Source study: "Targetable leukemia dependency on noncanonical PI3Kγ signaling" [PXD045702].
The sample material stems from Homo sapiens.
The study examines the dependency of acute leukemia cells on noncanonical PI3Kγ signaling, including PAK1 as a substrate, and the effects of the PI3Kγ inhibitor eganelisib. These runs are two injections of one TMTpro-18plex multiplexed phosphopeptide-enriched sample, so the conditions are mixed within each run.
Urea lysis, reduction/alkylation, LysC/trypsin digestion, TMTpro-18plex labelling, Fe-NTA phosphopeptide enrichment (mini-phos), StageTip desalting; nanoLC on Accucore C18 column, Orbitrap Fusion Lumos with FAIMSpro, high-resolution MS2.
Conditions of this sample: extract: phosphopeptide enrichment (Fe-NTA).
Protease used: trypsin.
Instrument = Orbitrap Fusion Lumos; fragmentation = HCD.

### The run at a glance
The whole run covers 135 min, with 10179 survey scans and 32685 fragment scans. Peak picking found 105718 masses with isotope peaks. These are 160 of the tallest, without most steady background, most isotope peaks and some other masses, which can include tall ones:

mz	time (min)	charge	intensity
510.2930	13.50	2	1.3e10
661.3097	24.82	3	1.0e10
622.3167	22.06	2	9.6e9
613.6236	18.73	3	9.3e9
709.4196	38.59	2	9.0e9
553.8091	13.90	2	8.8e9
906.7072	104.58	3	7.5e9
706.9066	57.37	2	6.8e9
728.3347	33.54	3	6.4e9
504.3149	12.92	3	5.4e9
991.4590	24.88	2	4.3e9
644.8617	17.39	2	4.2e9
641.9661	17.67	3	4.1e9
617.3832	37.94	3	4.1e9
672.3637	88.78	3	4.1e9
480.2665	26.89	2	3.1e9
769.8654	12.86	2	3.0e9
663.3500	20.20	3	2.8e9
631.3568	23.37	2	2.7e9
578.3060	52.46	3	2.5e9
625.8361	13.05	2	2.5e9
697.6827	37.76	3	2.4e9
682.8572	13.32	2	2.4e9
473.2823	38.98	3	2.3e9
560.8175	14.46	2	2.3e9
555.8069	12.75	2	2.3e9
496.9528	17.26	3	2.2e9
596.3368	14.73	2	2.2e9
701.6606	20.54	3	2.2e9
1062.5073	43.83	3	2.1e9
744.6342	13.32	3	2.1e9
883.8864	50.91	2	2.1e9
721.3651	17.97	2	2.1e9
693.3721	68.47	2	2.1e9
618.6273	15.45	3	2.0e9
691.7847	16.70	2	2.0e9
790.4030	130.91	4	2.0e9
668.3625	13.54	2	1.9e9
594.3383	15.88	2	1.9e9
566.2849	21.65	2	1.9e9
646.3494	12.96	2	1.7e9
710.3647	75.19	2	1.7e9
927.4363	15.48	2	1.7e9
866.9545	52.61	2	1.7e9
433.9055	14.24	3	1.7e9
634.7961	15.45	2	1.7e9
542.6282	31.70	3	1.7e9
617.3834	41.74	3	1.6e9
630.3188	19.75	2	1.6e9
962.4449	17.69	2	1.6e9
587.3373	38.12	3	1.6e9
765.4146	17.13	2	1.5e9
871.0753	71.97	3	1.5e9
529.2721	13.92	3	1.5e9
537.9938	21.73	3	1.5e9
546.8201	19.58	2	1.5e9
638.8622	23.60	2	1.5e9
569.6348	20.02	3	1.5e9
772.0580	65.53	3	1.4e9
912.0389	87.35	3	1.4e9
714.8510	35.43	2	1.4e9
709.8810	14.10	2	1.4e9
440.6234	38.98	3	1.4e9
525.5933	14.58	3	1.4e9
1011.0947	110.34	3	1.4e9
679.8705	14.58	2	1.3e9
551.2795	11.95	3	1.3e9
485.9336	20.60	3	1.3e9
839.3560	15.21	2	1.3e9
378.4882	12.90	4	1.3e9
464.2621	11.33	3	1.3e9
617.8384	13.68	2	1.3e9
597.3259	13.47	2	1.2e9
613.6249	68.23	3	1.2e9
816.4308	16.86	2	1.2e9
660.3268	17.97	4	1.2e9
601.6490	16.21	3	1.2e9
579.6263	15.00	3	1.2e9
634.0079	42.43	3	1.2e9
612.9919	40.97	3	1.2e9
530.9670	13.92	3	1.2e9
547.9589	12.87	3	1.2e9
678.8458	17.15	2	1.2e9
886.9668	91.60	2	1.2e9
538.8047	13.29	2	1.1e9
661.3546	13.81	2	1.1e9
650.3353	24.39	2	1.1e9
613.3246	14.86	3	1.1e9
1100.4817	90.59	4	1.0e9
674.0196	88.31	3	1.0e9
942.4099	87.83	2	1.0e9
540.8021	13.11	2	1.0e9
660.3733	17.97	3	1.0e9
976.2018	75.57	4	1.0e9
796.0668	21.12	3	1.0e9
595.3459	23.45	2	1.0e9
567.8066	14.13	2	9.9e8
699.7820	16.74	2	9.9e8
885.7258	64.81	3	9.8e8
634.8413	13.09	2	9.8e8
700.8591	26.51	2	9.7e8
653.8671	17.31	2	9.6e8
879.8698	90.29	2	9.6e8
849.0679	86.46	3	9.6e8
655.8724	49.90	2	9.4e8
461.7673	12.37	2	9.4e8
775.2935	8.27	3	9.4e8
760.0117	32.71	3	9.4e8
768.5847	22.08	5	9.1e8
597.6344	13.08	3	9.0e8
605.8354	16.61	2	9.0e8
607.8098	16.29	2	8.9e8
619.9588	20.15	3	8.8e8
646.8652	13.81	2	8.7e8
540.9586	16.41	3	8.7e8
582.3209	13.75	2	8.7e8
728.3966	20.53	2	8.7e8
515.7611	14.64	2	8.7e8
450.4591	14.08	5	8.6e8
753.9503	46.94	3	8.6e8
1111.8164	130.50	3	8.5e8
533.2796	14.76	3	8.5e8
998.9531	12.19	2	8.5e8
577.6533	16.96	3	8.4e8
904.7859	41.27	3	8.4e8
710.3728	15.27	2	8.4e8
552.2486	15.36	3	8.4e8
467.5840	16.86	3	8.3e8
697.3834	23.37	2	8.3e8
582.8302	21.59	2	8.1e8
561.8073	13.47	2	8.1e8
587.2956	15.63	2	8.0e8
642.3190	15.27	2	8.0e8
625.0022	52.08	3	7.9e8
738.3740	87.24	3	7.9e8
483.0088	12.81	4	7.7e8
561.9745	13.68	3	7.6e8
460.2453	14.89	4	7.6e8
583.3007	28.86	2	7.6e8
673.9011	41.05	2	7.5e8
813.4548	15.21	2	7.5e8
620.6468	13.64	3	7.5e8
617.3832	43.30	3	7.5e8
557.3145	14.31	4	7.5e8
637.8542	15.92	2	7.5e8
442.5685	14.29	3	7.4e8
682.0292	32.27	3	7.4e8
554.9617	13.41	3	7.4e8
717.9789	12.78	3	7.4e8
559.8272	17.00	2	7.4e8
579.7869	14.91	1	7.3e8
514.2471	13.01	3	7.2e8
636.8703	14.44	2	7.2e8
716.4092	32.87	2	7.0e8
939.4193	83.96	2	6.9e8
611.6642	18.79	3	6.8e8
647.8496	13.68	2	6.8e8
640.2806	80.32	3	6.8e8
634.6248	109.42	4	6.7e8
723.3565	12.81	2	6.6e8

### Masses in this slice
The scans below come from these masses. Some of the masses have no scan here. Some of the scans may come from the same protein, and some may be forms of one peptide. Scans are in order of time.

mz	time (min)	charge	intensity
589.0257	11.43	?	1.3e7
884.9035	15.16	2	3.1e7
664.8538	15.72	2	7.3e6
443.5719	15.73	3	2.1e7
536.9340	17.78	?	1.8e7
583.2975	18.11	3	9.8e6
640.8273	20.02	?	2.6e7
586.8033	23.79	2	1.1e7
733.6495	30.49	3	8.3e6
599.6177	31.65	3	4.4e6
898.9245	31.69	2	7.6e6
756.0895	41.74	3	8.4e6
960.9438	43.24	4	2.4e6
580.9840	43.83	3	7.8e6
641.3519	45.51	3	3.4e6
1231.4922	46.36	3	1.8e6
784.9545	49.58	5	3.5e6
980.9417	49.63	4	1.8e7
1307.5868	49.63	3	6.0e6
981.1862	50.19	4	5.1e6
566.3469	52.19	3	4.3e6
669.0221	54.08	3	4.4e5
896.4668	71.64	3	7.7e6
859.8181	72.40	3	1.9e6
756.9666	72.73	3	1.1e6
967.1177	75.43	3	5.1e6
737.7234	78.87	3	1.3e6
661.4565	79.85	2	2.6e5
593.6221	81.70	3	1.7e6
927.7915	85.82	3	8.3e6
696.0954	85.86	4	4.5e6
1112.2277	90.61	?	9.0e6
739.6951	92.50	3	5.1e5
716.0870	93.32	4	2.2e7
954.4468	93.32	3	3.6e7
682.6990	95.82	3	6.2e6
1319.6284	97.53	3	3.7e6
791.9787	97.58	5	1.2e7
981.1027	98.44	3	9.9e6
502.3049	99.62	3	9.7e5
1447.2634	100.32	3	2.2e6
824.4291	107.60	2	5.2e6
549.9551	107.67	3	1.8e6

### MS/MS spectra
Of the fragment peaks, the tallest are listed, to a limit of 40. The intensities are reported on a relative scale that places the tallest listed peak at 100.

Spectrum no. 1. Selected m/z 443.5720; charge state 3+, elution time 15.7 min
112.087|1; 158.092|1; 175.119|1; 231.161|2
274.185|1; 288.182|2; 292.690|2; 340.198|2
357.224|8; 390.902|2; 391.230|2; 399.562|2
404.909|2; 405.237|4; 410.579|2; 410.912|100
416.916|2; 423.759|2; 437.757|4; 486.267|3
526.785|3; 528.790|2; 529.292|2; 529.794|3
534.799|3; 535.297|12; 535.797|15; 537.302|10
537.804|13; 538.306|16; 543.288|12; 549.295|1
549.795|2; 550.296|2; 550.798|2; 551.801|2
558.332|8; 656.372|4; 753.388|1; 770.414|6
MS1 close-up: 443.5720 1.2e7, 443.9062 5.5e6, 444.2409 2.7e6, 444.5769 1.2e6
Candidates, best first:
1. [+304.2071]-RNLGELS[+79.9663]R (prob. 99%)
Fragment matches:
- imm R-NH3, 112.087
- y1-NH3, 158.092
- y1, 175.119
- b1++, 231.161
- b2++, 288.182
- y3-H3PO4, 357.224
- prec-H3PO4+++, 410.912
- b5++, 437.757
- y4-H3PO4, 486.267
- y5-H3PO4, 543.288
- b2-NH3, 558.332
- y6-H3PO4, 656.372
- y7-H3PO4, 770.414

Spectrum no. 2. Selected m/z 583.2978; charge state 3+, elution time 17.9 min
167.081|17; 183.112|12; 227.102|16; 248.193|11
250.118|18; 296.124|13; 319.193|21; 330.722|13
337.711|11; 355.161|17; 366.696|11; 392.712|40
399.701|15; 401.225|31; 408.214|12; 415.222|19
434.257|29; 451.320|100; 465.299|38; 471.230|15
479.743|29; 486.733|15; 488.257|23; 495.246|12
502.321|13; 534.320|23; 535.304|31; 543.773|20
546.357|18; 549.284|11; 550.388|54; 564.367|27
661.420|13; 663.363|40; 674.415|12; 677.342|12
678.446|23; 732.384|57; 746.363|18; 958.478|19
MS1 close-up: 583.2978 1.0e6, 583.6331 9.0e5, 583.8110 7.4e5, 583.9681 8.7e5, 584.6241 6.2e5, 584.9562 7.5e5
Candidates, best first: no peptide assigned

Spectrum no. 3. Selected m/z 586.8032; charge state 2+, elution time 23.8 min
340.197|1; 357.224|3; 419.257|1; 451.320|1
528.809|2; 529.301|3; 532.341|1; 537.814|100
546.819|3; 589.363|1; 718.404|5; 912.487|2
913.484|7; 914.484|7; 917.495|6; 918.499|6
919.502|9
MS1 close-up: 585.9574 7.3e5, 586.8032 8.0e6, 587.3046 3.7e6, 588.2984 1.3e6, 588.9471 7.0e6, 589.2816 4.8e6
Candidates, best first:
1. [+304.2071]-NLGELS[+79.9663]R (prob. 98%)
Fragment matches:
- y3-H3PO4, 357.224
- b1, 419.257
- b2, 532.341
- prec-H3PO4++, 537.814
- b3, 589.363
- b4, 718.404

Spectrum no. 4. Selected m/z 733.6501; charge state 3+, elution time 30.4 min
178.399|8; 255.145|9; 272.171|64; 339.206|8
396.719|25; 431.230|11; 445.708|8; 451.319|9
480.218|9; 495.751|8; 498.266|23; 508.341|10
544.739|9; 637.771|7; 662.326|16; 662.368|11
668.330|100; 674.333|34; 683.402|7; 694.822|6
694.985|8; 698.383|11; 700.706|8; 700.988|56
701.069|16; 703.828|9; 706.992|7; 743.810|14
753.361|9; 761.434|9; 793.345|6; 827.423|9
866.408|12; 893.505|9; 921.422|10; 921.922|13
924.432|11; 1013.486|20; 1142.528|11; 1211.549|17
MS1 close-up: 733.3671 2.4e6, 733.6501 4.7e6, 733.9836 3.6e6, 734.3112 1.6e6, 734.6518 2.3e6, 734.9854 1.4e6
Candidates, best first:
1. [+304.2071]-RFS[+79.9663]DS[+79.9663]EGEETVPEPR (prob. 99%)
Fragment matches:
- y2-NH3, 255.145
- y2, 272.171
- b3-H3PO4++, 339.206
- b4-H3PO4++, 396.719
- b4++, 445.708
- b5-H3PO4++, 480.218
- y4, 498.266
- b6-H3PO4++, 544.739
- b8-H3PO4++, 637.771
- y6, 698.383
- prec-H3PO4+++, 700.988
- y7, 827.423
- y9, 1013.486
- y10, 1142.528
- y11-H3PO4, 1211.549

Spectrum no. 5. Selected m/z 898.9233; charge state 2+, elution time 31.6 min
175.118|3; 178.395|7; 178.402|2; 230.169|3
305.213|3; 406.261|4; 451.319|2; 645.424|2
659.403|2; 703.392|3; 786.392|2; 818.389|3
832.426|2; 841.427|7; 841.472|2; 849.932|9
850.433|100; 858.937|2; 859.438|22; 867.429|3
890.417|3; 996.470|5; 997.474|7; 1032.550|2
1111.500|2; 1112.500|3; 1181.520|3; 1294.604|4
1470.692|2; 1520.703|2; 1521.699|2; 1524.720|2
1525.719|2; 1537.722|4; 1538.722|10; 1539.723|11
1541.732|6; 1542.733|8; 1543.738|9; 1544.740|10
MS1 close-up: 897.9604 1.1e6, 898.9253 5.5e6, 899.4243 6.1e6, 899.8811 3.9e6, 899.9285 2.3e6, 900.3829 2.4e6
Candidates, best first:
1. [+304.2071]-TLS[+79.9663]DESIYNSQR (prob. 85%)
Fragment matches:
- y1, 175.118
- cleaved tag, 305.213
- b1, 406.261
- b4-H3PO4, 703.392
- prec-H3PO4++, 849.932
- y7, 867.429
- y8, 996.470
- b7-H3PO4, 1032.550
- y9, 1111.500

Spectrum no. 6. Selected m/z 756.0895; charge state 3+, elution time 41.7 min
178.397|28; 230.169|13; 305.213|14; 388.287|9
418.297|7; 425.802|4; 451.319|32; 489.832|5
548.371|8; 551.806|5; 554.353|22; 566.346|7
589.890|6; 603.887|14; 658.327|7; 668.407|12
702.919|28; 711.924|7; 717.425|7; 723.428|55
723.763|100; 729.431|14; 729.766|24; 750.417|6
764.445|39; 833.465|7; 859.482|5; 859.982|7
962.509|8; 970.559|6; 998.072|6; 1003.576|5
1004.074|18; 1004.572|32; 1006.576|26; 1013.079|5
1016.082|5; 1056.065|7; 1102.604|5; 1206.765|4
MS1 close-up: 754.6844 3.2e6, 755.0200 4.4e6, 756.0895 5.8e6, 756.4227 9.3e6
Candidates, best first:
1. [+304.2071]-IK[+304.2071]QEVES[+79.9663]PTDK[+304.2071] (prob. 99%)
Fragment matches:
- cleaved tag, 305.213
- b1, 418.297
- b2++, 425.802
- y1, 451.319
- b3++, 489.832
- b4++, 554.353
- y2, 566.346
- b5++, 603.887
- b6++, 668.407
- b7-H3PO4++, 702.919
- prec-H3PO4+++, 723.428
- prec-H3PO4+++ 13C, 723.763
- prec-NH3+++, 750.417
- y4, 764.445
- y5-H3PO4, 833.465
- b10-H3PO4++, 859.482
- b10-H3PO4++ 13C, 859.982
- y6-H3PO4, 962.509
- b5, 1206.765

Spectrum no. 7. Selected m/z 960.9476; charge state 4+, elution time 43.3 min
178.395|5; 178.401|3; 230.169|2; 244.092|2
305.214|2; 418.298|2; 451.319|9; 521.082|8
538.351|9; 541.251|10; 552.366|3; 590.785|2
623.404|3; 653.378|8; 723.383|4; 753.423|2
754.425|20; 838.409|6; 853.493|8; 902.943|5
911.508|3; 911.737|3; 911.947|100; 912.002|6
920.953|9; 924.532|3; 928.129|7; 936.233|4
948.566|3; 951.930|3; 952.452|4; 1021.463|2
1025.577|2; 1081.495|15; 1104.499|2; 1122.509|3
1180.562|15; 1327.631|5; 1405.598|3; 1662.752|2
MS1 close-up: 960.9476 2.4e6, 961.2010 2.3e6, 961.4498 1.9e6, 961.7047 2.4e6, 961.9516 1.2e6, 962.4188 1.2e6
Candidates, best first:
1. [+304.2071]-TTSEDNEVFGEADANQNNGTSSQDTAVTDSK[+304.2071] (prob. 90%)
Fragment matches:
- cleaved tag, 305.214
- y1, 451.319
- y2, 538.351
- y3, 653.378
- b4, 723.383
- y4, 754.425
- b5, 838.409
- y5, 853.493
- y6, 924.532
- b6, 952.452
- y7, 1025.577
- b7, 1081.495
- b8, 1180.562
- b9, 1327.631

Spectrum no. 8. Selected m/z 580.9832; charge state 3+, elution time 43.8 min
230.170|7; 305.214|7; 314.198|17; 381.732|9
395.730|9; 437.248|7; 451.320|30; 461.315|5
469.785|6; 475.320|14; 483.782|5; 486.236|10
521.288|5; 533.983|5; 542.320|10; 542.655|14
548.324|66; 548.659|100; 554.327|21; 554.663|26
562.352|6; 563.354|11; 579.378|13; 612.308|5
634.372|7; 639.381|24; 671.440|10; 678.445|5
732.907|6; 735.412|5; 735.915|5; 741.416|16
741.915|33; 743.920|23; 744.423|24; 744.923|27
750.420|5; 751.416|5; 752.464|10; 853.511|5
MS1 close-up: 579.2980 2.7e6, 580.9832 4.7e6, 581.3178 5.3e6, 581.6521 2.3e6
Candidates, best first:
1. [+304.2071]-RPS[+79.9663]YTLGMK[+304.2071] (prob. 98%)
Fragment matches:
- cleaved tag, 305.214
- b3-H3PO4++, 314.198
- b4-H3PO4++, 395.730
- y1, 451.320
- b1, 461.315
- b5-H2O++, 486.236
- prec-H3PO4+++, 548.324
- prec-H3PO4+++ 13C, 548.659
- y3, 639.381
- y4, 752.464
- y5, 853.511

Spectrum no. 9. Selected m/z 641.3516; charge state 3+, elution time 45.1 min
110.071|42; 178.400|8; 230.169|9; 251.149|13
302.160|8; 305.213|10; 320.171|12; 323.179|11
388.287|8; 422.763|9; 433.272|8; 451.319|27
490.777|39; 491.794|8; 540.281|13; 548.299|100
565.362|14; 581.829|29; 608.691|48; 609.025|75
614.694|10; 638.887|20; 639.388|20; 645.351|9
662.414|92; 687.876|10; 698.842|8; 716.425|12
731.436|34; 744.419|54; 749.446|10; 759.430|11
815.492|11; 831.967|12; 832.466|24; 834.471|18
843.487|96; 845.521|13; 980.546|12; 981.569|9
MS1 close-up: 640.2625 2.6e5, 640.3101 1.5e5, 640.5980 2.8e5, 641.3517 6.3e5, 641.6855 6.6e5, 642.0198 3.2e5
Candidates, best first:
1. [+304.2071]-QDPVVHLS[+79.9663]PNK[+304.2071] (prob. 99%)
Fragment matches:
- imm H, 110.071
- int. HL, 251.149
- cleaved tag, 305.213
- y5-H3PO4++, 422.763
- b1, 433.272
- y1, 451.319
- b6++, 490.777
- y6++, 540.281
- b2, 548.299
- y2, 565.362
- b8-H3PO4++, 581.829
- prec-H3PO4+++, 608.691
- prec-H3PO4+++ 13C, 609.025
- y9-H3PO4++, 638.887
- y9-H3PO4++ 13C, 639.388
- b3, 645.351
- y3, 662.414
- y9++, 687.876
- a4, 716.425
- y4-H3PO4, 731.436
- b4, 744.419
- a5, 815.492
- b5, 843.487
- b6, 980.546
- y6-H3PO4, 981.569

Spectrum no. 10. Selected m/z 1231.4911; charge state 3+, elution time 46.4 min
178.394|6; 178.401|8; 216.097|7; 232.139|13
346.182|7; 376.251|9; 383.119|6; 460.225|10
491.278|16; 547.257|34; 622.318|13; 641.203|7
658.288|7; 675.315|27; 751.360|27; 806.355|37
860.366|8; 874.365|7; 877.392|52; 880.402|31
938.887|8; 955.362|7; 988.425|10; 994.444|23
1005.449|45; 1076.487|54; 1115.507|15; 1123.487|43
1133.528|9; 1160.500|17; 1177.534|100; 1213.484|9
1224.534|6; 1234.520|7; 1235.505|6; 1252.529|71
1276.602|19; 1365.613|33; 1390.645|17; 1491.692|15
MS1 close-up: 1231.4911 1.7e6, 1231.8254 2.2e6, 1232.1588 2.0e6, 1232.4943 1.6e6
Candidates, best first:
1. [+304.2071]-ADMEENEEIS[+79.9663]S[+79.9663]DEEETNVTAQAMQSNNGR (prob. 98%)
Fragment matches:
- int. TN, 216.097
- y2, 232.139
- y3, 346.182
- b1, 376.251
- y4, 460.225
- b2, 491.278
- y5, 547.257
- b3, 622.318
- y6-NH3, 658.288
- y6, 675.315
- b4, 751.360
- y7, 806.355
- y8-NH3, 860.366
- y8, 877.392
- b5, 880.402
- y9-NH3, 988.425
- b6, 994.444
- y9, 1005.449
- y10, 1076.487
- b7, 1123.487
- y11-NH3, 1160.500
- y11, 1177.534
- a8, 1224.534
- b8-H2O, 1234.520
- b8-NH3, 1235.505
- b8, 1252.529
- y12, 1276.602
- b9, 1365.613
- y13, 1390.645
- y14, 1491.692

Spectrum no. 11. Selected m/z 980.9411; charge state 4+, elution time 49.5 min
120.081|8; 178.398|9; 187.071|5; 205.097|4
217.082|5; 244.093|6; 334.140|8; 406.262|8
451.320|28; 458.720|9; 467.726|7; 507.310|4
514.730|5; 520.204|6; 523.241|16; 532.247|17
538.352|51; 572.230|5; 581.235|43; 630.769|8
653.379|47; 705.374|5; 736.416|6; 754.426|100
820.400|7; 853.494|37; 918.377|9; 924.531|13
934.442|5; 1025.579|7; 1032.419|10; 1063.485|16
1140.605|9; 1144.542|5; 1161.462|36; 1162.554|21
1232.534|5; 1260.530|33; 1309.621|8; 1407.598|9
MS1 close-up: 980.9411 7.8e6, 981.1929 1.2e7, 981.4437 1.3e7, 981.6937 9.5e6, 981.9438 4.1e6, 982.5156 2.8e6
Against scan 7, this peptide measures about 79.97 Da heavier. Recurring here: scan 7's y1, y2, y3, y4, y5, y6 and y7. Shifted by that mass: scan 7's b5 to 918.377, b6 to 1032.419, b7 to 1161.462, b8 to 1260.530, b9 to 1407.598.
Candidates, best first:
1. [+304.2071]-TTS[+79.9663]EDNEVFGEADANQNNGTSSQDTAVTDSK[+304.2071] (prob. 95%)
Fragment matches:
- imm F, 120.081
- int. GE, 187.071
- int. FG, 205.097
- int. DT, 217.082
- int. NE, 244.093
- int. FGE, 334.140
- b1, 406.262
- y1, 451.320
- b2, 507.310
- y2, 538.352
- y3, 653.379
- b4-H3PO4, 705.374
- y4-H2O, 736.416
- y4, 754.426
- b5-H3PO4, 820.400
- y5, 853.494
- b5, 918.377
- y6, 924.531
- b6-H3PO4, 934.442
- y7, 1025.579
- b6, 1032.419
- b7-H3PO4, 1063.485
- y8, 1140.605
- b7, 1161.462
- b8-H3PO4, 1162.554
- a8, 1232.534
- b8, 1260.530
- b9-H3PO4, 1309.621
- b9, 1407.598

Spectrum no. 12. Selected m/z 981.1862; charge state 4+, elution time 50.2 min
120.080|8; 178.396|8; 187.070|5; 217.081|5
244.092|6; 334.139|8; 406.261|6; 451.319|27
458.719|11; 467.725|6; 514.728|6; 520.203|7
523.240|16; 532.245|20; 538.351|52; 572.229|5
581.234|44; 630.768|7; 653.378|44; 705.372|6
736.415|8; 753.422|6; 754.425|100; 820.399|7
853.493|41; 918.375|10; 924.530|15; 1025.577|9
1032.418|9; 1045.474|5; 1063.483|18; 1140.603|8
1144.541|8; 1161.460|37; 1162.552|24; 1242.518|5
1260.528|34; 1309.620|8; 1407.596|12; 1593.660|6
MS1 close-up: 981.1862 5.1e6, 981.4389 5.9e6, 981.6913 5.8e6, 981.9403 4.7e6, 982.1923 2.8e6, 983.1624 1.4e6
Against scan 11, this peptide measures about 0.98 Da heavier. The peaks in common include that scan's y1, y2, y3, y4, y5, y6, y7 and y8.
Candidates, best first:
1. [+304.2071]-TTS[+79.9663]EDNEVFGEADANQNN[+0.9840]GTSSQDTAVTDSK[+304.2071] (prob. 60%)
2. [+304.2071]-TTS[+79.9663]EDNEVFGEADAN[+0.9840]QNNGTSSQDTAVTDSK[+304.2071] (prob. 10%)
3. [+304.2071]-TTS[+79.9663]EDNEVFGEADANQN[+0.9840]NGTSSQDTAVTDSK[+304.2071] (prob. 10%)
Fragment matches (first sequence):
- imm F, 120.080
- int. GE, 187.070
- int. DT, 217.081
- int. NE, 244.092
- int. FGE, 334.139
- b1, 406.261
- y1, 451.319
- y2, 538.351
- y3, 653.378
- b4-H3PO4, 705.372
- y4-H2O, 736.415
- y4, 754.425
- b5-H3PO4, 820.399
- y5, 853.493
- b5, 918.375
- y6, 924.530
- y7, 1025.577
- b6, 1032.418
- b7-H3PO4, 1063.483
- y8, 1140.603
- b7, 1161.460
- b8-H3PO4, 1162.552
- b8-H2O, 1242.518
- b8, 1260.528
- b9-H3PO4, 1309.620
- b9, 1407.596
- b11, 1593.660

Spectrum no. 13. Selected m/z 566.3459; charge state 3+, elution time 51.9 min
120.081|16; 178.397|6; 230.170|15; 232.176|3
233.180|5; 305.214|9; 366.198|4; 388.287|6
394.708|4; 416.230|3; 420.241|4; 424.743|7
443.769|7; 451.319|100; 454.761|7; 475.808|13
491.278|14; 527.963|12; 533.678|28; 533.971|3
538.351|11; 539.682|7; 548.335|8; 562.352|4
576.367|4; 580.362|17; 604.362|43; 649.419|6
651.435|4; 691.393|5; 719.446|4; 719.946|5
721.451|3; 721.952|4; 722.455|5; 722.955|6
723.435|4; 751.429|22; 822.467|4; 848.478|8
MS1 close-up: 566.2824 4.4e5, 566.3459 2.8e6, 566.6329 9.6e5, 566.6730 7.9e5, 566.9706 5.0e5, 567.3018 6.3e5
Candidates, best first:
1. [+304.2071]-DALMISLTPK[+304.2071] (prob. 45%)
Fragment matches:
- cleaved tag, 305.214
- b1, 420.241
- y1, 451.319
- b2, 491.278
- a3, 576.367
- b3, 604.362
- y3, 649.419
- b5, 848.478

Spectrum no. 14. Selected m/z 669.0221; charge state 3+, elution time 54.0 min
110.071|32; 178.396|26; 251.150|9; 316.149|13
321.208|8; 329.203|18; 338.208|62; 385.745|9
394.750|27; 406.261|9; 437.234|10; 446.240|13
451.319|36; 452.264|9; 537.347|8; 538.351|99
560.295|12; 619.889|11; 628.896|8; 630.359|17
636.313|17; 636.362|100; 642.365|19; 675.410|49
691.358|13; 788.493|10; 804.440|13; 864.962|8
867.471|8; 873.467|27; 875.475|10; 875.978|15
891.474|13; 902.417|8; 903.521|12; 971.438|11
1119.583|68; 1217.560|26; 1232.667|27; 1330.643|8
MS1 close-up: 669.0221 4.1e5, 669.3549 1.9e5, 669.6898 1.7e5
Candidates, best first:
1. [+304.2071]-TES[+79.9663]SLSLDIHSK[+304.2071] (prob. 50%)
2. [+304.2071]-TESS[+79.9663]LSLDIHSK[+304.2071] (prob. 45%)
Same sequence; the site is what is uncertain.
Fragment matches (first sequence):
- imm H, 110.071
- int. IH, 251.150
- int. SLD, 316.149
- y3-H2O++, 329.203
- y3++, 338.208
- y4-H2O++, 385.745
- y4++, 394.750
- b1, 406.261
- y1, 451.319
- y5++, 452.264
- y2, 538.351
- prec-H3PO4+++, 636.362
- y3, 675.410
- b4-H3PO4, 691.358
- y4, 788.493
- b5-H3PO4, 804.440
- b6-H3PO4, 891.474
- b5, 902.417
- y5, 903.521
- b6-H2O, 971.438
- b8-H3PO4, 1119.583
- b8, 1217.560
- b9-H3PO4, 1232.667
- b9, 1330.643

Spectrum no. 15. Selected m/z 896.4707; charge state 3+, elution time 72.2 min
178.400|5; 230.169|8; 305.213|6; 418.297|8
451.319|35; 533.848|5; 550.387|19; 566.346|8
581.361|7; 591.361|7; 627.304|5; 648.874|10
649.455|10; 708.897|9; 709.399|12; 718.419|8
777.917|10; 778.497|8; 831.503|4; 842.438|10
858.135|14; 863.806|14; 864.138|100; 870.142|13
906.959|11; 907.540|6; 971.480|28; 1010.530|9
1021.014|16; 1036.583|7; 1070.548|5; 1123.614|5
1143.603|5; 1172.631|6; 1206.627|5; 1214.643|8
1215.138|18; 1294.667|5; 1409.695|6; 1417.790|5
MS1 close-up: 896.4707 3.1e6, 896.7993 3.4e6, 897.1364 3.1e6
Candidates, best first:
1. [+304.2071]-RQSENIS[+79.9663]APPVLSEDIDK[+304.2071] as its M+1 isotope (prob. 75%)
2. [+304.2071]-RQS[+79.9663]ENISAPPVLSEDIDK[+304.2071] as its M+1 isotope (prob. 10%)
Same sequence; the site is what is uncertain.
Fragment matches (first sequence):
- cleaved tag, 305.213
- y1, 451.319
- y2, 566.346
- y10++, 708.897
- y10++ 13C, 709.399
- y6, 1010.530
- y7, 1123.614
- b8-H3PO4, 1172.631

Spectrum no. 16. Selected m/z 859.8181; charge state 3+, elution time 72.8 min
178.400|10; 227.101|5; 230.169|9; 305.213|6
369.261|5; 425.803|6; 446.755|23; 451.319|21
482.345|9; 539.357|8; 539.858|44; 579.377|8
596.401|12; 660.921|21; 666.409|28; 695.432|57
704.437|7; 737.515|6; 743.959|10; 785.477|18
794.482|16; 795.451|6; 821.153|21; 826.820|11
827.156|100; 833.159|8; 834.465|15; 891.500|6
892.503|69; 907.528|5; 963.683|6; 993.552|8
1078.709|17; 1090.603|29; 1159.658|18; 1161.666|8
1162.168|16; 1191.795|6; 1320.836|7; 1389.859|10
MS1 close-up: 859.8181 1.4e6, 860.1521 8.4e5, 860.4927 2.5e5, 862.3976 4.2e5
Candidates, best first:
1. [+304.2071]-K[+304.2071]LIDLES[+79.9663]PTPESQK[+304.2071] (prob. 99%)
Fragment matches:
- int. PE, 227.101
- cleaved tag, 305.213
- b1++, 369.261
- b2++, 425.803
- y5++, 446.755
- y1, 451.319
- b3++, 482.345
- b4++, 539.858
- y2, 579.377
- b5++, 596.401
- b6++, 660.921
- y3, 666.409
- b7-H3PO4++, 695.432
- b1, 737.515
- b8-H3PO4++, 743.959
- b9-H3PO4++, 794.482
- y4, 795.451
- prec-H3PO4+++, 827.156
- b9-H2O++, 834.465
- y5, 892.503
- b11-H3PO4++, 907.528
- b3, 963.683
- y6, 993.552
- b4, 1078.709
- y7, 1090.603
- b5, 1191.795
- b6, 1320.836
- b7-H3PO4, 1389.859

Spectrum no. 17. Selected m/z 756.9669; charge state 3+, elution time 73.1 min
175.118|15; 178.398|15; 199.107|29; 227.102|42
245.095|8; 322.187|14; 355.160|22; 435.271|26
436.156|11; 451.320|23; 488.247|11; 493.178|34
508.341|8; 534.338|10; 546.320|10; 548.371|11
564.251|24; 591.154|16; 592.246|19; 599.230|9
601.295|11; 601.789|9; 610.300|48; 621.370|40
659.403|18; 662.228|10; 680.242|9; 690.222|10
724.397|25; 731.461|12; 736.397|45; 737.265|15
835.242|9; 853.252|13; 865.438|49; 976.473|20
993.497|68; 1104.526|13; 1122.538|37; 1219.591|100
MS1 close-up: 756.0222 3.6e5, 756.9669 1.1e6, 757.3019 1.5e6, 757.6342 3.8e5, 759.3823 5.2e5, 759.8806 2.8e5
Candidates, best first:
1. [+42.0106]-AMSS[+79.9663]GGS[+79.9663]GGGVPEQEDSVLFR (prob. 40%)
2. [+42.0106]-AMS[+79.9663]S[+79.9663]GGSGGGVPEQEDSVLFR (prob. 30%)
3. [+42.0106]-AMS[+79.9663]SGGS[+79.9663]GGGVPEQEDSVLFR (prob. 25%)
Same sequence; the site is what is uncertain.
Fragment matches (first sequence):
- y1, 175.118
- int. PE-CO, 199.107
- int. PE, 227.102
- b2, 245.095
- y2, 322.187
- int. PEQ, 355.160
- y3, 435.271
- y8-H2O++, 488.247
- y4, 534.338
- int. PEQED, 599.230
- y10-H2O++, 601.295
- y10-NH3++, 601.789
- y10++, 610.300
- y5, 621.370
- y6, 736.397
- b10-H3PO4, 853.252
- y7, 865.438
- y8-NH3, 976.473
- y8, 993.497
- y9-H2O, 1104.526
- y9, 1122.538
- y10, 1219.591

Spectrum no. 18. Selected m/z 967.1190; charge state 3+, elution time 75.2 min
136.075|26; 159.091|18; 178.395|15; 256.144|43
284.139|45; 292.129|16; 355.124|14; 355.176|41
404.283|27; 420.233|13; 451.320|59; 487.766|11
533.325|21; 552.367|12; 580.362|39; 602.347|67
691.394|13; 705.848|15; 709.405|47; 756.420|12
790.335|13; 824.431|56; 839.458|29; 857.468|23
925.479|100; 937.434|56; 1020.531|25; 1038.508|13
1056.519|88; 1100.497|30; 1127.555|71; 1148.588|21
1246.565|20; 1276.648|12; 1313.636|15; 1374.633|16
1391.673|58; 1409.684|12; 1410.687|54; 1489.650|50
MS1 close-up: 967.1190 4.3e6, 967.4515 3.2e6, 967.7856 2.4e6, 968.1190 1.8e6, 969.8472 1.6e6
Candidates, best first:
1. [+304.2071]-VES[+79.9663]PGTYQQDPWAMTDEEK[+304.2071] (prob. 99%)
Fragment matches:
- imm Y, 136.075
- imm W, 159.091
- int. PW-CO, 256.144
- int. PW, 284.139
- int. YQ, 292.129
- int. PWA, 355.176
- b1, 404.283
- y1, 451.320
- b2, 533.325
- y2, 580.362
- b3-H3PO4, 602.347
- y3-H2O, 691.394
- y9++, 705.848
- y3, 709.405
- b5-H3PO4, 756.420
- y4, 824.431
- b6-H3PO4, 857.468
- y5, 925.479
- b6-H2O, 937.434
- b7-H3PO4, 1020.531
- y6-H2O, 1038.508
- y6, 1056.519
- y7, 1127.555
- b8-H3PO4, 1148.588
- b8, 1246.565
- b9-H3PO4, 1276.648
- y8, 1313.636
- b9, 1374.633
- b10-H3PO4, 1391.673
- y9, 1410.687
- b10, 1489.650

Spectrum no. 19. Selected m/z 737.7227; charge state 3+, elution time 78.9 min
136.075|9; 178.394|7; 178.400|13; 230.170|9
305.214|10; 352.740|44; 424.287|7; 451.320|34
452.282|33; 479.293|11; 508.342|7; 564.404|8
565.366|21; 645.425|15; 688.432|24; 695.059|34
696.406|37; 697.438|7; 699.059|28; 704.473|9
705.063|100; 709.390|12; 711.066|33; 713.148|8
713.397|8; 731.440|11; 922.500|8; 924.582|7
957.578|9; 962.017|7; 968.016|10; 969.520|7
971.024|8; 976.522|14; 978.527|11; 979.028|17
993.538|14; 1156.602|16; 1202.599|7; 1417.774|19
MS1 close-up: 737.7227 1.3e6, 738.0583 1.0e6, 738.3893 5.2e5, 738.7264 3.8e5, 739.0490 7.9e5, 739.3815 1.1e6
Candidates, best first:
1. [+304.2071]-FLMPEAYPSS[+79.9663]PRK[+304.2071] (prob. 90%)
2. [+304.2071]-FLMPEAYPS[+79.9663]SPRK[+304.2071] (prob. 10%)
Same sequence; the site is what is uncertain.
Fragment matches (first sequence):
- imm Y, 136.075
- cleaved tag, 305.214
- y3++, 352.740
- a1, 424.287
- y1, 451.320
- b1, 452.282
- y6-H3PO4++, 479.293
- b2, 565.366
- b3, 696.406
- y3, 704.473
- prec-H3PO4+++, 705.063
- y10-H3PO4++, 709.390
- b5, 922.500
- y6-H3PO4, 957.578
- b6, 993.538
- b7, 1156.602
- y10-H3PO4, 1417.774

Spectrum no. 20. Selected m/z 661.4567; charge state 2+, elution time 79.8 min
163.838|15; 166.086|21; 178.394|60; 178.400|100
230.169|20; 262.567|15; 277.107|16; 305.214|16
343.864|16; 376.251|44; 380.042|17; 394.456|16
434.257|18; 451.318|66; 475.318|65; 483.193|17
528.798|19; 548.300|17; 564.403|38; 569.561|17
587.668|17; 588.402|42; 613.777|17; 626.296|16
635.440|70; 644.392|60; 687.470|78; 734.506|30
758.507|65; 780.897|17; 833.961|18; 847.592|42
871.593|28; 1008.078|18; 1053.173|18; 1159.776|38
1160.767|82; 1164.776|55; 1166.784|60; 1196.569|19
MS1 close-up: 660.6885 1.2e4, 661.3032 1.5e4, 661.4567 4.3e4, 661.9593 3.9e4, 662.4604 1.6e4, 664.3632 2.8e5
Candidates, best first:
1. [+304.2071]-AVLVALK[+304.2071] (prob. 95%)
Fragment matches:
- cleaved tag, 305.214
- b1, 376.251
- y1, 451.318
- b2, 475.318
- y2, 564.403
- b3, 588.402
- y3, 635.440
- b4, 687.470
- y4, 734.506
- b5, 758.507
- y5, 847.592
- b6, 871.593

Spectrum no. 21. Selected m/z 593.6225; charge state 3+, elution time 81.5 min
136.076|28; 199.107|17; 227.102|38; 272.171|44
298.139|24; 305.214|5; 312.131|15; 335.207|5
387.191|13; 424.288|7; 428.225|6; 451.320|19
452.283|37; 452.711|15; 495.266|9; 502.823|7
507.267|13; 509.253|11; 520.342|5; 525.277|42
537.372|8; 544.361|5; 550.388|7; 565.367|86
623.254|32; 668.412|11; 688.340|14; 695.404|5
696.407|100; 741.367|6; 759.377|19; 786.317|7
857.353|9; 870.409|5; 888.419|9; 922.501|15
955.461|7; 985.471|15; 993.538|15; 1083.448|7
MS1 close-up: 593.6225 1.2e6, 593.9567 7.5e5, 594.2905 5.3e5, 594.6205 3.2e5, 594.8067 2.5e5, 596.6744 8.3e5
Against scan 19, this peptide measures about 432.30 Da lighter. The peaks in common include scan 19's b1, b2, b3, b5 and b6. Moved by the same mass: that scan's y3 to 272.171 (y2 here).
Candidates, best first:
1. [+304.2071]-FLMPEAYPSS[+79.9663]PR (prob. 90%)
2. [+304.2071]-FLMPEAYPS[+79.9663]SPR (prob. 5%)
Same sequence; the site is what is uncertain.
Fragment matches (first sequence):
- imm Y, 136.076
- int. PE-CO, 199.107
- int. PE, 227.102
- y2, 272.171
- int. PEA, 298.139
- cleaved tag, 305.214
- y5++, 312.131
- a1, 424.288
- y4-H3PO4, 428.225
- b1, 452.283
- y5-H3PO4, 525.277
- a2, 537.372
- b2, 565.367
- y5, 623.254
- a3, 668.412
- y6-H3PO4, 688.340
- b3, 696.407
- y7-H3PO4, 759.377
- y6, 786.317
- y7, 857.353
- y8-H3PO4, 888.419
- b5, 922.501
- y9-H3PO4, 985.471
- b6, 993.538
- y9, 1083.448

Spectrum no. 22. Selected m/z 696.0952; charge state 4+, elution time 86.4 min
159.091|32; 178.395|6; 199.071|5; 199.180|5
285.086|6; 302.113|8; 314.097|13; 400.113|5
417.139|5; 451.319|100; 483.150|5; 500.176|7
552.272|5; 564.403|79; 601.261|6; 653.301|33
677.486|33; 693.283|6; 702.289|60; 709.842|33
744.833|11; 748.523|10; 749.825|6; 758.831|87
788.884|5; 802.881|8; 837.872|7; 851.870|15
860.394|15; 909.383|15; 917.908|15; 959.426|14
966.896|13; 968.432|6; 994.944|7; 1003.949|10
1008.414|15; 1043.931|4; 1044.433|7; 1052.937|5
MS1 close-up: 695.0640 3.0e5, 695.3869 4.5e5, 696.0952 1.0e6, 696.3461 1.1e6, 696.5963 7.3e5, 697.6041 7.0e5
Candidates, best first:
1. [+304.2071]-RGTGQS[+79.9663]DDSDIWDDTALIK[+304.2071] (prob. 85%)
2. [+304.2071]-RGT[+79.9663]GQSDDSDIWDDTALIK[+304.2071] (prob. 15%)
Same sequence; the site is what is uncertain.
Fragment matches (first sequence):
- imm W, 159.091
- int. WD, 302.113
- int. WDD, 417.139
- y1, 451.319
- b8-H3PO4++, 552.272
- y2, 564.403
- b8++, 601.261
- b10-H3PO4++, 653.301
- y3, 677.486
- b10-H2O++, 693.283
- b10++, 702.289
- b11-H3PO4++, 709.842
- y4, 748.523
- b11-H2O++, 749.825
- b11++, 758.831
- b12-H3PO4++, 802.881
- b12++, 851.870
- b13-H3PO4++, 860.394
- b13++, 909.383
- b14-H3PO4++, 917.908
- b14++, 966.896
- b15-H3PO4++, 968.432
- b16-H3PO4++, 1003.949
- b15-H2O++, 1008.414
- b16-H2O++, 1043.931
- b16-NH3++, 1044.433
- b16++, 1052.937

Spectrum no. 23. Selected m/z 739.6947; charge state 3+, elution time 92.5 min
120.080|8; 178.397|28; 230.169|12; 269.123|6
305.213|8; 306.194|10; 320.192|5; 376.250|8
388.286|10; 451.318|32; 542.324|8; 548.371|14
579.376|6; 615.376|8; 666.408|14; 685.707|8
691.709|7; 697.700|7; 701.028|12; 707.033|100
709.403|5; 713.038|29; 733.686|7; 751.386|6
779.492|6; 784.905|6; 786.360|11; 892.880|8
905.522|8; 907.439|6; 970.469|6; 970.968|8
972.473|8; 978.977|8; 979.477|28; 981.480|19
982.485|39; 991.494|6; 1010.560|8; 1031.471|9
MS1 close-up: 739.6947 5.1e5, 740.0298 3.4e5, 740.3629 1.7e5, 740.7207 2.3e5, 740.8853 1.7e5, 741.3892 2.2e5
Candidates, best first: not identified

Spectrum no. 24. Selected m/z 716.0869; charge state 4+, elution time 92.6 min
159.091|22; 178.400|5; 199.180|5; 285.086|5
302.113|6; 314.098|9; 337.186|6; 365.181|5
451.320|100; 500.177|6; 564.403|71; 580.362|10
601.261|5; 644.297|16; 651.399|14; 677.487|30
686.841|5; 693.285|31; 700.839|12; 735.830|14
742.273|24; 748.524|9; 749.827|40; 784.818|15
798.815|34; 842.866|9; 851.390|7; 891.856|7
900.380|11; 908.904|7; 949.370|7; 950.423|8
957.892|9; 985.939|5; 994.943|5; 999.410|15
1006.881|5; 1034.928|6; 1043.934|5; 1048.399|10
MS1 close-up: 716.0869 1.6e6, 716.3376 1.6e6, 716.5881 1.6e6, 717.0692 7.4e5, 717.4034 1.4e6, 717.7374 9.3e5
Compared with scan 22, the neutral mass is about 79.97 Da heavier. Shared peaks include scan 22's b8++, y1, y2, y3 and y4. Shifted by that mass, divided by the ion's charge: that scan's b10++ to 742.273, b11++ to 798.815, b12++ to 891.856, b13++ to 949.370, b14++ to 1006.881.
Candidates, best first:
1. [+304.2071]-RGTGQS[+79.9663]DDS[+79.9663]DIWDDTALIK[+304.2071] (prob. 80%)
2. [+304.2071]-RGT[+79.9663]GQSDDS[+79.9663]DIWDDTALIK[+304.2071] (prob. 15%)
Same sequence; the site is what is uncertain.
Fragment matches (first sequence):
- imm W, 159.091
- int. WD, 302.113
- y1, 451.320
- y2, 564.403
- b8++, 601.261
- y3, 677.487
- b10-H3PO4++, 693.285
- b10++, 742.273
- y4, 748.524
- b11-H3PO4++, 749.827
- b11++, 798.815
- b12-H3PO4++, 842.866
- b12++, 891.856
- b13-H3PO4++, 900.380
- b13++, 949.370
- b14-H3PO4++, 957.892
- b14++, 1006.881
- b16-H3PO4++, 1043.934
- b15-H2O++, 1048.399

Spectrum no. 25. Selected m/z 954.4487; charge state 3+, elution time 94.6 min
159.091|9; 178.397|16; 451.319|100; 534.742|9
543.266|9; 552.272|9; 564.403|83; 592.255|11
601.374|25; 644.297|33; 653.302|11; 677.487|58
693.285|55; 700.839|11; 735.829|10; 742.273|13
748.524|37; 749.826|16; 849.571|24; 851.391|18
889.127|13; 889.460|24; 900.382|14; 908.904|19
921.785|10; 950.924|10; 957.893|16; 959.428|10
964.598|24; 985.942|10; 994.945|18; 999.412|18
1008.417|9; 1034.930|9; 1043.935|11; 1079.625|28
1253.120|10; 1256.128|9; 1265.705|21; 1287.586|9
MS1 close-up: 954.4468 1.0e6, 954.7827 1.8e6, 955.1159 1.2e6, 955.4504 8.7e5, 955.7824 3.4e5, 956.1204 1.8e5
Against scan 22, the neutral mass is about 79.97 Da heavier. Recurring here: that scan's y1, y2, y3 and y4. Shifted by that mass, divided by the ion's charge: that scan's b10++ to 742.273.
Candidates, best first:
1. [+304.2071]-RGT[+79.9663]GQS[+79.9663]DDSDIWDDTALIK[+304.2071] (prob. 80%)
2. [+304.2071]-RGTGQS[+79.9663]DDS[+79.9663]DIWDDTALIK[+304.2071] (prob. 10%)
Same sequence; the site is what is uncertain.
Fragment matches (first sequence):
- imm W, 159.091
- y1, 451.319
- b7-H3PO4++, 534.742
- y2, 564.403
- b8-H3PO4++, 592.255
- b3-H3PO4, 601.374
- y3, 677.487
- b10-H3PO4++, 693.285
- b10++, 742.273
- y4, 748.524
- b11-H3PO4++, 749.826
- y5, 849.571
- b13-H3PO4++, 900.382
- prec-H3PO4+++, 921.785
- b14-H3PO4++, 957.893
- y6, 964.598
- b15-H3PO4++, 1008.417
- b16-H3PO4++, 1043.935
- y7, 1079.625
- y8, 1265.705

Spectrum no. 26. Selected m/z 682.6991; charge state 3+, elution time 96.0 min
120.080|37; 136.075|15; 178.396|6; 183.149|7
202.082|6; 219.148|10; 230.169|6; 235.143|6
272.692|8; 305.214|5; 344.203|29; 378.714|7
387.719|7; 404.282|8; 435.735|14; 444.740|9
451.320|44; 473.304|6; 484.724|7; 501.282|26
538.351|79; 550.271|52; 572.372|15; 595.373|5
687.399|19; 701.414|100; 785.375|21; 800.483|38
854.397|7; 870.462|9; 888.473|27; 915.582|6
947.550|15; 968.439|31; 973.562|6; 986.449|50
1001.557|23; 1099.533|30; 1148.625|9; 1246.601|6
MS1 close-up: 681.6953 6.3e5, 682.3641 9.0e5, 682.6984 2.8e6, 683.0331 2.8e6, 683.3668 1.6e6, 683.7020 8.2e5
Candidates, best first:
1. [+304.2071]-VS[+79.9663]VDSNLFVYSK[+304.2071] (prob. 99%)
Fragment matches:
- imm F, 120.080
- imm Y, 136.075
- int. SN, 202.082
- cleaved tag, 305.214
- b1, 404.282
- y1, 451.320
- b2-H3PO4, 473.304
- y2, 538.351
- b3-H3PO4, 572.372
- b4-H3PO4, 687.399
- y3, 701.414
- b4, 785.375
- y4, 800.483
- b5-H2O, 854.397
- b6-H3PO4, 888.473
- y5, 947.550
- b6-H2O, 968.439
- b6, 986.449
- b7-H3PO4, 1001.557
- b7, 1099.533
- b8-H3PO4, 1148.625
- b8, 1246.601

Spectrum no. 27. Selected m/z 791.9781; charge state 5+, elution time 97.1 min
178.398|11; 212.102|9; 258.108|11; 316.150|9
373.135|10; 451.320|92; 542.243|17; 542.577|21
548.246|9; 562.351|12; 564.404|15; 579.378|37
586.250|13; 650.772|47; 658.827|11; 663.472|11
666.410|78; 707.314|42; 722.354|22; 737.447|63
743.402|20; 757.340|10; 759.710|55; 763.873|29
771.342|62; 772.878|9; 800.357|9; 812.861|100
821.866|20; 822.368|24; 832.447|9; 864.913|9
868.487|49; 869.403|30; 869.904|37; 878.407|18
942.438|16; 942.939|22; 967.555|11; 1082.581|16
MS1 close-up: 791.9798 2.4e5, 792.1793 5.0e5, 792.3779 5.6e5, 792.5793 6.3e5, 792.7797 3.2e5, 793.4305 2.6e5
Candidates, best first:
1. [+304.2071]-DRPSES[+79.9663]DELQTIQEDSAATSESLDVMASQK[+304.2071] (prob. 50%)
2. [+304.2071]-DRPS[+79.9663]ESDELQTIQEDSAATSESLDVMASQK[+304.2071] (prob. 40%)
Same sequence; the site is what is uncertain.
Fragment matches (first sequence):
- int. QE, 258.108
- int. SLD, 316.150
- int. QED, 373.135
- y1, 451.320
- y2-NH3, 562.351
- y2, 579.378
- b7++, 586.250
- b8++, 650.772
- y3, 666.410
- b9++, 707.314
- b10-H3PO4++, 722.354
- y4, 737.447
- b4-NH3, 743.402
- b10++, 771.342
- b11-H3PO4++, 772.878
- b11-H2O++, 812.861
- b11++, 821.866
- b11++ 13C, 822.368
- y5, 868.487
- b12-H2O++, 869.403
- b12-NH3++, 869.904
- b12++, 878.407
- b13++, 942.438
- b13++ 13C, 942.939
- y6, 967.555
- y7, 1082.581

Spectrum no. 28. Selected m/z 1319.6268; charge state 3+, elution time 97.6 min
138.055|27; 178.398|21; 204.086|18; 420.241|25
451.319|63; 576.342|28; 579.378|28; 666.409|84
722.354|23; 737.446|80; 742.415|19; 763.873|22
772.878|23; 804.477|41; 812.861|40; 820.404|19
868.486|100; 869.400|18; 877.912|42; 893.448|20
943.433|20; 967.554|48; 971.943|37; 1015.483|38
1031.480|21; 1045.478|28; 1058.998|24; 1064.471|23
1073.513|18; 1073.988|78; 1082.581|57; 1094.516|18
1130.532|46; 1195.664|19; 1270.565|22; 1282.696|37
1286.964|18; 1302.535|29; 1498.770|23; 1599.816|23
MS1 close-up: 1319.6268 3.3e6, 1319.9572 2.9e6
Candidates, best first:
1. [+304.2071]-DRPS[+79.9663]ESDELQTIQEDSAATSESLDVMASQK[+304.2071] as its M+1 isotope (prob. 65%)
2. [+304.2071]-DRPSES[+79.9663]DELQTIQEDSAATSESLDVMASQK[+304.2071] as its M+1 isotope (prob. 35%)
Same sequence; the site is what is uncertain.
Fragment matches (first sequence):
- b1, 420.241
- y1, 451.319
- b2, 576.342
- y2, 579.378
- y3, 666.409
- b10-H3PO4++, 722.354
- y4, 737.446
- b4-H3PO4, 742.415
- b11-H3PO4++, 772.878
- b11-H2O++, 812.861
- y5, 868.486
- b12-H2O++, 869.400
- b13-H3PO4++, 893.448
- y6, 967.554
- b15-H3PO4++, 1015.483
- b16-H3PO4++, 1058.998
- b15++, 1064.471
- b7-H3PO4, 1073.513
- y7, 1082.581
- b17-H3PO4++, 1094.516
- y8, 1195.664
- y9, 1282.696
- y11, 1498.770
- y12, 1599.816

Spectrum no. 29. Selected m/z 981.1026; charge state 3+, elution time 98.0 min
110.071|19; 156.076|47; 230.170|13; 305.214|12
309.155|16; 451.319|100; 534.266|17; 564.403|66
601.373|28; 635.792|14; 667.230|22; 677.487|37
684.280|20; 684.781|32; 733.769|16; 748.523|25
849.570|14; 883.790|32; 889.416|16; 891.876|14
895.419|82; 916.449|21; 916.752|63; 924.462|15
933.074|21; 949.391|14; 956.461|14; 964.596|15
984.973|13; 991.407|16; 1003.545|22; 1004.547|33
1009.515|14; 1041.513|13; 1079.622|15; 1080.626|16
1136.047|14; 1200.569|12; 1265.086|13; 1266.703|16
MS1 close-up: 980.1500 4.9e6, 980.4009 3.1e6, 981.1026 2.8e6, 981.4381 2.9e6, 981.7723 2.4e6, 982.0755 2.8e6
Against scan 22, this peptide measures about 159.93 Da heavier. Shared peaks include that scan's y1, y2, y3 and y4.
Candidates, best first:
1. [+304.2071]-RGT[+79.9663]GQS[+79.9663]DDS[+79.9663]DIWDDTALIK[+304.2071] (prob. 65%)
Fragment matches:
- cleaved tag, 305.214
- y1, 451.319
- y2, 564.403
- b3-H3PO4, 601.373
- y3, 677.487
- y4, 748.523
- y5, 849.570
- y6, 964.596
- y7, 1079.622
- y7 13C, 1080.626

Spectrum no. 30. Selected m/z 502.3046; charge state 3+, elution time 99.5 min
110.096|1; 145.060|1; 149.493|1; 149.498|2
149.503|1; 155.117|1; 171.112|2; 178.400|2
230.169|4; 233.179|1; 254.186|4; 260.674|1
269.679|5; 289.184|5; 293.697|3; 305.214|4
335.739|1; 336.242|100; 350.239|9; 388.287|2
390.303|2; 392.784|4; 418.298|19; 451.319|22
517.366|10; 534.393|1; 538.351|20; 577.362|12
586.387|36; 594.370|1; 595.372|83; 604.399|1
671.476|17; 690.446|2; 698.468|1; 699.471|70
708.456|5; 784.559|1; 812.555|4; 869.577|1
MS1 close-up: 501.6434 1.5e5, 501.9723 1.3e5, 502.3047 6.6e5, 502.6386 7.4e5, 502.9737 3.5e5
Candidates, best first:
1. [+304.2071]-LVS[+79.9663]LIGSK[+304.2071] (prob. 99%)
Fragment matches:
- int. GS, 145.060
- int. IG, 171.112
- y2-H2O++, 260.674
- y2++, 269.679
- y3-H2O++, 289.184
- cleaved tag, 305.214
- a1, 390.303
- b1, 418.298
- y1, 451.319
- b2, 517.366
- y2, 538.351
- y3-H2O, 577.362
- b3-H3PO4, 586.387
- y3, 595.372
- y4-H2O, 690.446
- b4-H3PO4, 699.471
- y4, 708.456
- b5-H3PO4, 812.555
- b6-H3PO4, 869.577

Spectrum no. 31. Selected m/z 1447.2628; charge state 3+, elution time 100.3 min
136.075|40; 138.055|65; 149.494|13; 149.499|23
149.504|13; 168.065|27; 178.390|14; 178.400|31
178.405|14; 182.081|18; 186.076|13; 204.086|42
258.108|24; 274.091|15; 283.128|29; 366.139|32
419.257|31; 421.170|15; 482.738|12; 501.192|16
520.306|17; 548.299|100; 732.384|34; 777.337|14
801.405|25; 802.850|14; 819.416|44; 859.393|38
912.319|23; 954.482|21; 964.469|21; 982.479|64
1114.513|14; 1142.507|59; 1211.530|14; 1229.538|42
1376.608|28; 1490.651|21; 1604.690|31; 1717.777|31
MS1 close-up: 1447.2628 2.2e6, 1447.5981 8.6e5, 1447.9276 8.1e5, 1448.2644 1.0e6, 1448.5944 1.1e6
Candidates, best first:
1. [+304.2071]-NEPSSYC[+57.0215]SFNNIGGEQEYLYTDVDELNDSDS[+79.9663]ETY as its M+1 isotope (prob. 45%)
2. [+304.2071]-NEPSSYC[+57.0215]SFNNIGGEQEYLYTDVDELNDS[+79.9663]DSETY as its M+1 isotope (prob. 35%)
Same sequence; the site is what is uncertain.
Fragment matches (first sequence):
- imm Y, 136.075
- y1, 182.081
- int. EQ, 258.108
- y2, 283.128
- b1, 419.257
- int. QEY, 421.170
- a2, 520.306
- b2, 548.299
- b4, 732.384
- b5-H2O, 801.405
- b5, 819.416
- y8-H3PO4, 912.319
- a6, 954.482
- b6-H2O, 964.469
- b6, 982.479
- a7, 1114.513
- b7, 1142.507
- b8-H2O, 1211.530
- b8, 1229.538
- b9, 1376.608
- b10, 1490.651
- b11, 1604.690
- b12, 1717.777

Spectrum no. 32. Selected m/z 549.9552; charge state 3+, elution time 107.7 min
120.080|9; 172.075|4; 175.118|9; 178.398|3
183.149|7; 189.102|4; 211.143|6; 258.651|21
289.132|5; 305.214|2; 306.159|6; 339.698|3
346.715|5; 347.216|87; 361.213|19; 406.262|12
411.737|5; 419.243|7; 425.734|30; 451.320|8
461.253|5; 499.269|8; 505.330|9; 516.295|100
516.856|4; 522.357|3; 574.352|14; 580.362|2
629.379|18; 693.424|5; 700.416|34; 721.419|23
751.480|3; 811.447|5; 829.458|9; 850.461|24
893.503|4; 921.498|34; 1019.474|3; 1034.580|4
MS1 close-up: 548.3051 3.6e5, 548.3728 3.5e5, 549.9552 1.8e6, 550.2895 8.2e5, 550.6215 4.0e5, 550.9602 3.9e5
Candidates, best first:
1. [+304.2071]-TVS[+79.9663]FEALPIMR (prob. 99%)
Fragment matches:
- imm F, 120.080
- y1, 175.118
- int. LP-CO, 183.149
- int. LP, 211.143
- y4++, 258.651
- y2-NH3, 289.132
- cleaved tag, 305.214
- y2, 306.159
- b1, 406.262
- y3, 419.243
- y4-NH3, 499.269
- b2, 505.330
- y4, 516.295
- b3-H3PO4, 574.352
- y5, 629.379
- y6, 700.416
- b4-H3PO4, 721.419
- y7-H2O, 811.447
- y7, 829.458
- b5-H3PO4, 850.461
- b6-H3PO4, 921.498
- b6, 1019.474
- b7-H3PO4, 1034.580

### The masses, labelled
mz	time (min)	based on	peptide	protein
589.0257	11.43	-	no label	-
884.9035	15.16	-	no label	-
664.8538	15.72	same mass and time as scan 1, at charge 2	[+304.2071]-RNLGELS[+79.9663]R	MBP
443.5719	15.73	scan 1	[+304.2071]-RNLGELS[+79.9663]R	MBP
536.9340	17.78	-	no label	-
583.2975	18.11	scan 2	no label	-
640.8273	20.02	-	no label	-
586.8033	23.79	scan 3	[+304.2071]-NLGELS[+79.9663]R	MBP
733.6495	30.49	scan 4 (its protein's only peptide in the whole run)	[+304.2071]-RFS[+79.9663]DS[+79.9663]EGEETVPEPR	CLN3 (rests on one peptide)
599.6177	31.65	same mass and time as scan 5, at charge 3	[+304.2071]-TLS[+79.9663]DESIYNSQR	SIPA1L1
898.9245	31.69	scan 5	[+304.2071]-TLS[+79.9663]DESIYNSQR	SIPA1L1
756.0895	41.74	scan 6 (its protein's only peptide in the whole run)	[+304.2071]-IK[+304.2071]QEVES[+79.9663]PTDK[+304.2071]	MYB (rests on one peptide)
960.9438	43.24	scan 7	[+304.2071]-TTSEDNEVFGEADANQNNGTSSQDTAVTDSK[+304.2071]	MBP
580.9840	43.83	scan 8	[+304.2071]-RPS[+79.9663]YTLGMK[+304.2071]	SIPA1L1
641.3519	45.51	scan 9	[+304.2071]-QDPVVHLS[+79.9663]PNK[+304.2071]	SIPA1L1
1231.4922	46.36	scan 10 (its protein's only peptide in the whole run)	[+304.2071]-ADMEENEEIS[+79.9663]S[+79.9663]DEEETNVTAQAMQSNNGR	IPO8 (rests on one peptide)
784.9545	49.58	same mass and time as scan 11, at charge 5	[+304.2071]-TTS[+79.9663]EDNEVFGEADANQNNGTSSQDTAVTDSK[+304.2071]	MBP
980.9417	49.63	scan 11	[+304.2071]-TTS[+79.9663]EDNEVFGEADANQNNGTSSQDTAVTDSK[+304.2071]	MBP
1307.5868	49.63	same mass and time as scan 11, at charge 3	[+304.2071]-TTS[+79.9663]EDNEVFGEADANQNNGTSSQDTAVTDSK[+304.2071]	MBP
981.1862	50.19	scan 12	[+304.2071]-TTS[+79.9663]EDNEVFGEADANQNN[+0.9840]GTSSQDTAVTDSK[+304.2071] (uncertain)	MBP, if the peptide is right
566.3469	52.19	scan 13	[+304.2071]-DALMISLTPK[+304.2071] (only a guess)	-
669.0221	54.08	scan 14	[+304.2071]-TES[+79.9663]SLSLDIHSK[+304.2071] (site uncertain)	SIPA1L1
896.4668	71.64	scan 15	[+304.2071]-RQSENIS[+79.9663]APPVLSEDIDK[+304.2071] as its M+1 isotope (site uncertain)	DMXL2
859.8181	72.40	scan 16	[+304.2071]-K[+304.2071]LIDLES[+79.9663]PTPESQK[+304.2071]	SIPA1L1
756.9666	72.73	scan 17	[+42.0106]-AMSS[+79.9663]GGS[+79.9663]GGGVPEQEDSVLFR (site uncertain)	SMN1
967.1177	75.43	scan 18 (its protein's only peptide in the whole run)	[+304.2071]-VES[+79.9663]PGTYQQDPWAMTDEEK[+304.2071]	AIP (rests on one peptide)
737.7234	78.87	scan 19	[+304.2071]-FLMPEAYPSS[+79.9663]PRK[+304.2071] (site uncertain)	SIPA1L1
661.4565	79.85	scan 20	[+304.2071]-AVLVALK[+304.2071]	PSMA1 (or a close relative)
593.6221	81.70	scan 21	[+304.2071]-FLMPEAYPSS[+79.9663]PR (site uncertain)	SIPA1L1
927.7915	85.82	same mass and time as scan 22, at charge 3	[+304.2071]-RGTGQS[+79.9663]DDSDIWDDTALIK[+304.2071] (site uncertain)	SMN1
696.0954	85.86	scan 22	[+304.2071]-RGTGQS[+79.9663]DDSDIWDDTALIK[+304.2071] (site uncertain)	SMN1
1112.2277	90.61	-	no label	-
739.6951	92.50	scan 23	no label	-
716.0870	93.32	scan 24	[+304.2071]-RGTGQS[+79.9663]DDS[+79.9663]DIWDDTALIK[+304.2071] (site uncertain)	SMN1
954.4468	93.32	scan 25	[+304.2071]-RGT[+79.9663]GQS[+79.9663]DDSDIWDDTALIK[+304.2071] (site uncertain)	SMN1
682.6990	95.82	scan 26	[+304.2071]-VS[+79.9663]VDSNLFVYSK[+304.2071]	DMXL2
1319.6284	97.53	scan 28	[+304.2071]-DRPS[+79.9663]ESDELQTIQEDSAATSESLDVMASQK[+304.2071] as its M+1 isotope (site uncertain)	MBP
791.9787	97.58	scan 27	[+304.2071]-DRPSES[+79.9663]DELQTIQEDSAATSESLDVMASQK[+304.2071] (site uncertain)	MBP
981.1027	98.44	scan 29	[+304.2071]-RGT[+79.9663]GQS[+79.9663]DDS[+79.9663]DIWDDTALIK[+304.2071] (uncertain)	SMN1, if the peptide is right
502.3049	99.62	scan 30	[+304.2071]-LVS[+79.9663]LIGSK[+304.2071]	PSMA1
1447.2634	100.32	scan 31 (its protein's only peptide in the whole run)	[+304.2071]-NEPSSYC[+57.0215]SFNNIGGEQEYLYTDVDELNDSDS[+79.9663]ETY as its M+1 isotope (only a guess)	ANKRD28, if the peptide is right (rests on one peptide)
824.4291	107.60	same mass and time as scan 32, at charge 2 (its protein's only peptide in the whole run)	[+304.2071]-TVS[+79.9663]FEALPIMR	ANKRD28 (rests on one peptide)
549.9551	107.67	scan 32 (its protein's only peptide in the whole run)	[+304.2071]-TVS[+79.9663]FEALPIMR	ANKRD28 (rests on one peptide)

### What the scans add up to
- Scans 1, 3, 7, 11, 27 and 28: 4 peptides of Myelin basic protein (MBP, P02686). These scans cover residues 30-68 and 109-138 of its 304 residues. Scan 12 may belong here too.
- Scans 5, 8, 9, 14, 16, 19 and 21: 7 peptides of Signal-induced proliferation-associated 1-like protein 1 (SIPA1L1, O43166). These scans cover residues 153-165, 1263-1273, 1388-1399, 1543-1556, 1583-1594 and 1630-1638 of its 1804 residues.
- Scans 15 and 26: 2 peptides of DmX-like protein 2 (DMXL2, Q8TDJ6). These scans cover residues 1139-1150 and 2397-2414 of its 3036 residues.
- Scans 17, 22, 24 and 25: 2 peptides of Survival motor neuron protein (SMN1, Q16637). These scans cover residues 2-41 of its 294 residues. Scan 29 may belong here too.
- Scans 20 and 30: 2 peptides of Proteasome subunit alpha type-1 (PSMA1, P25786). These scans cover residues 44-50 and 108-115 of its 263 residues. 1 of the peptides could also come from a close relative.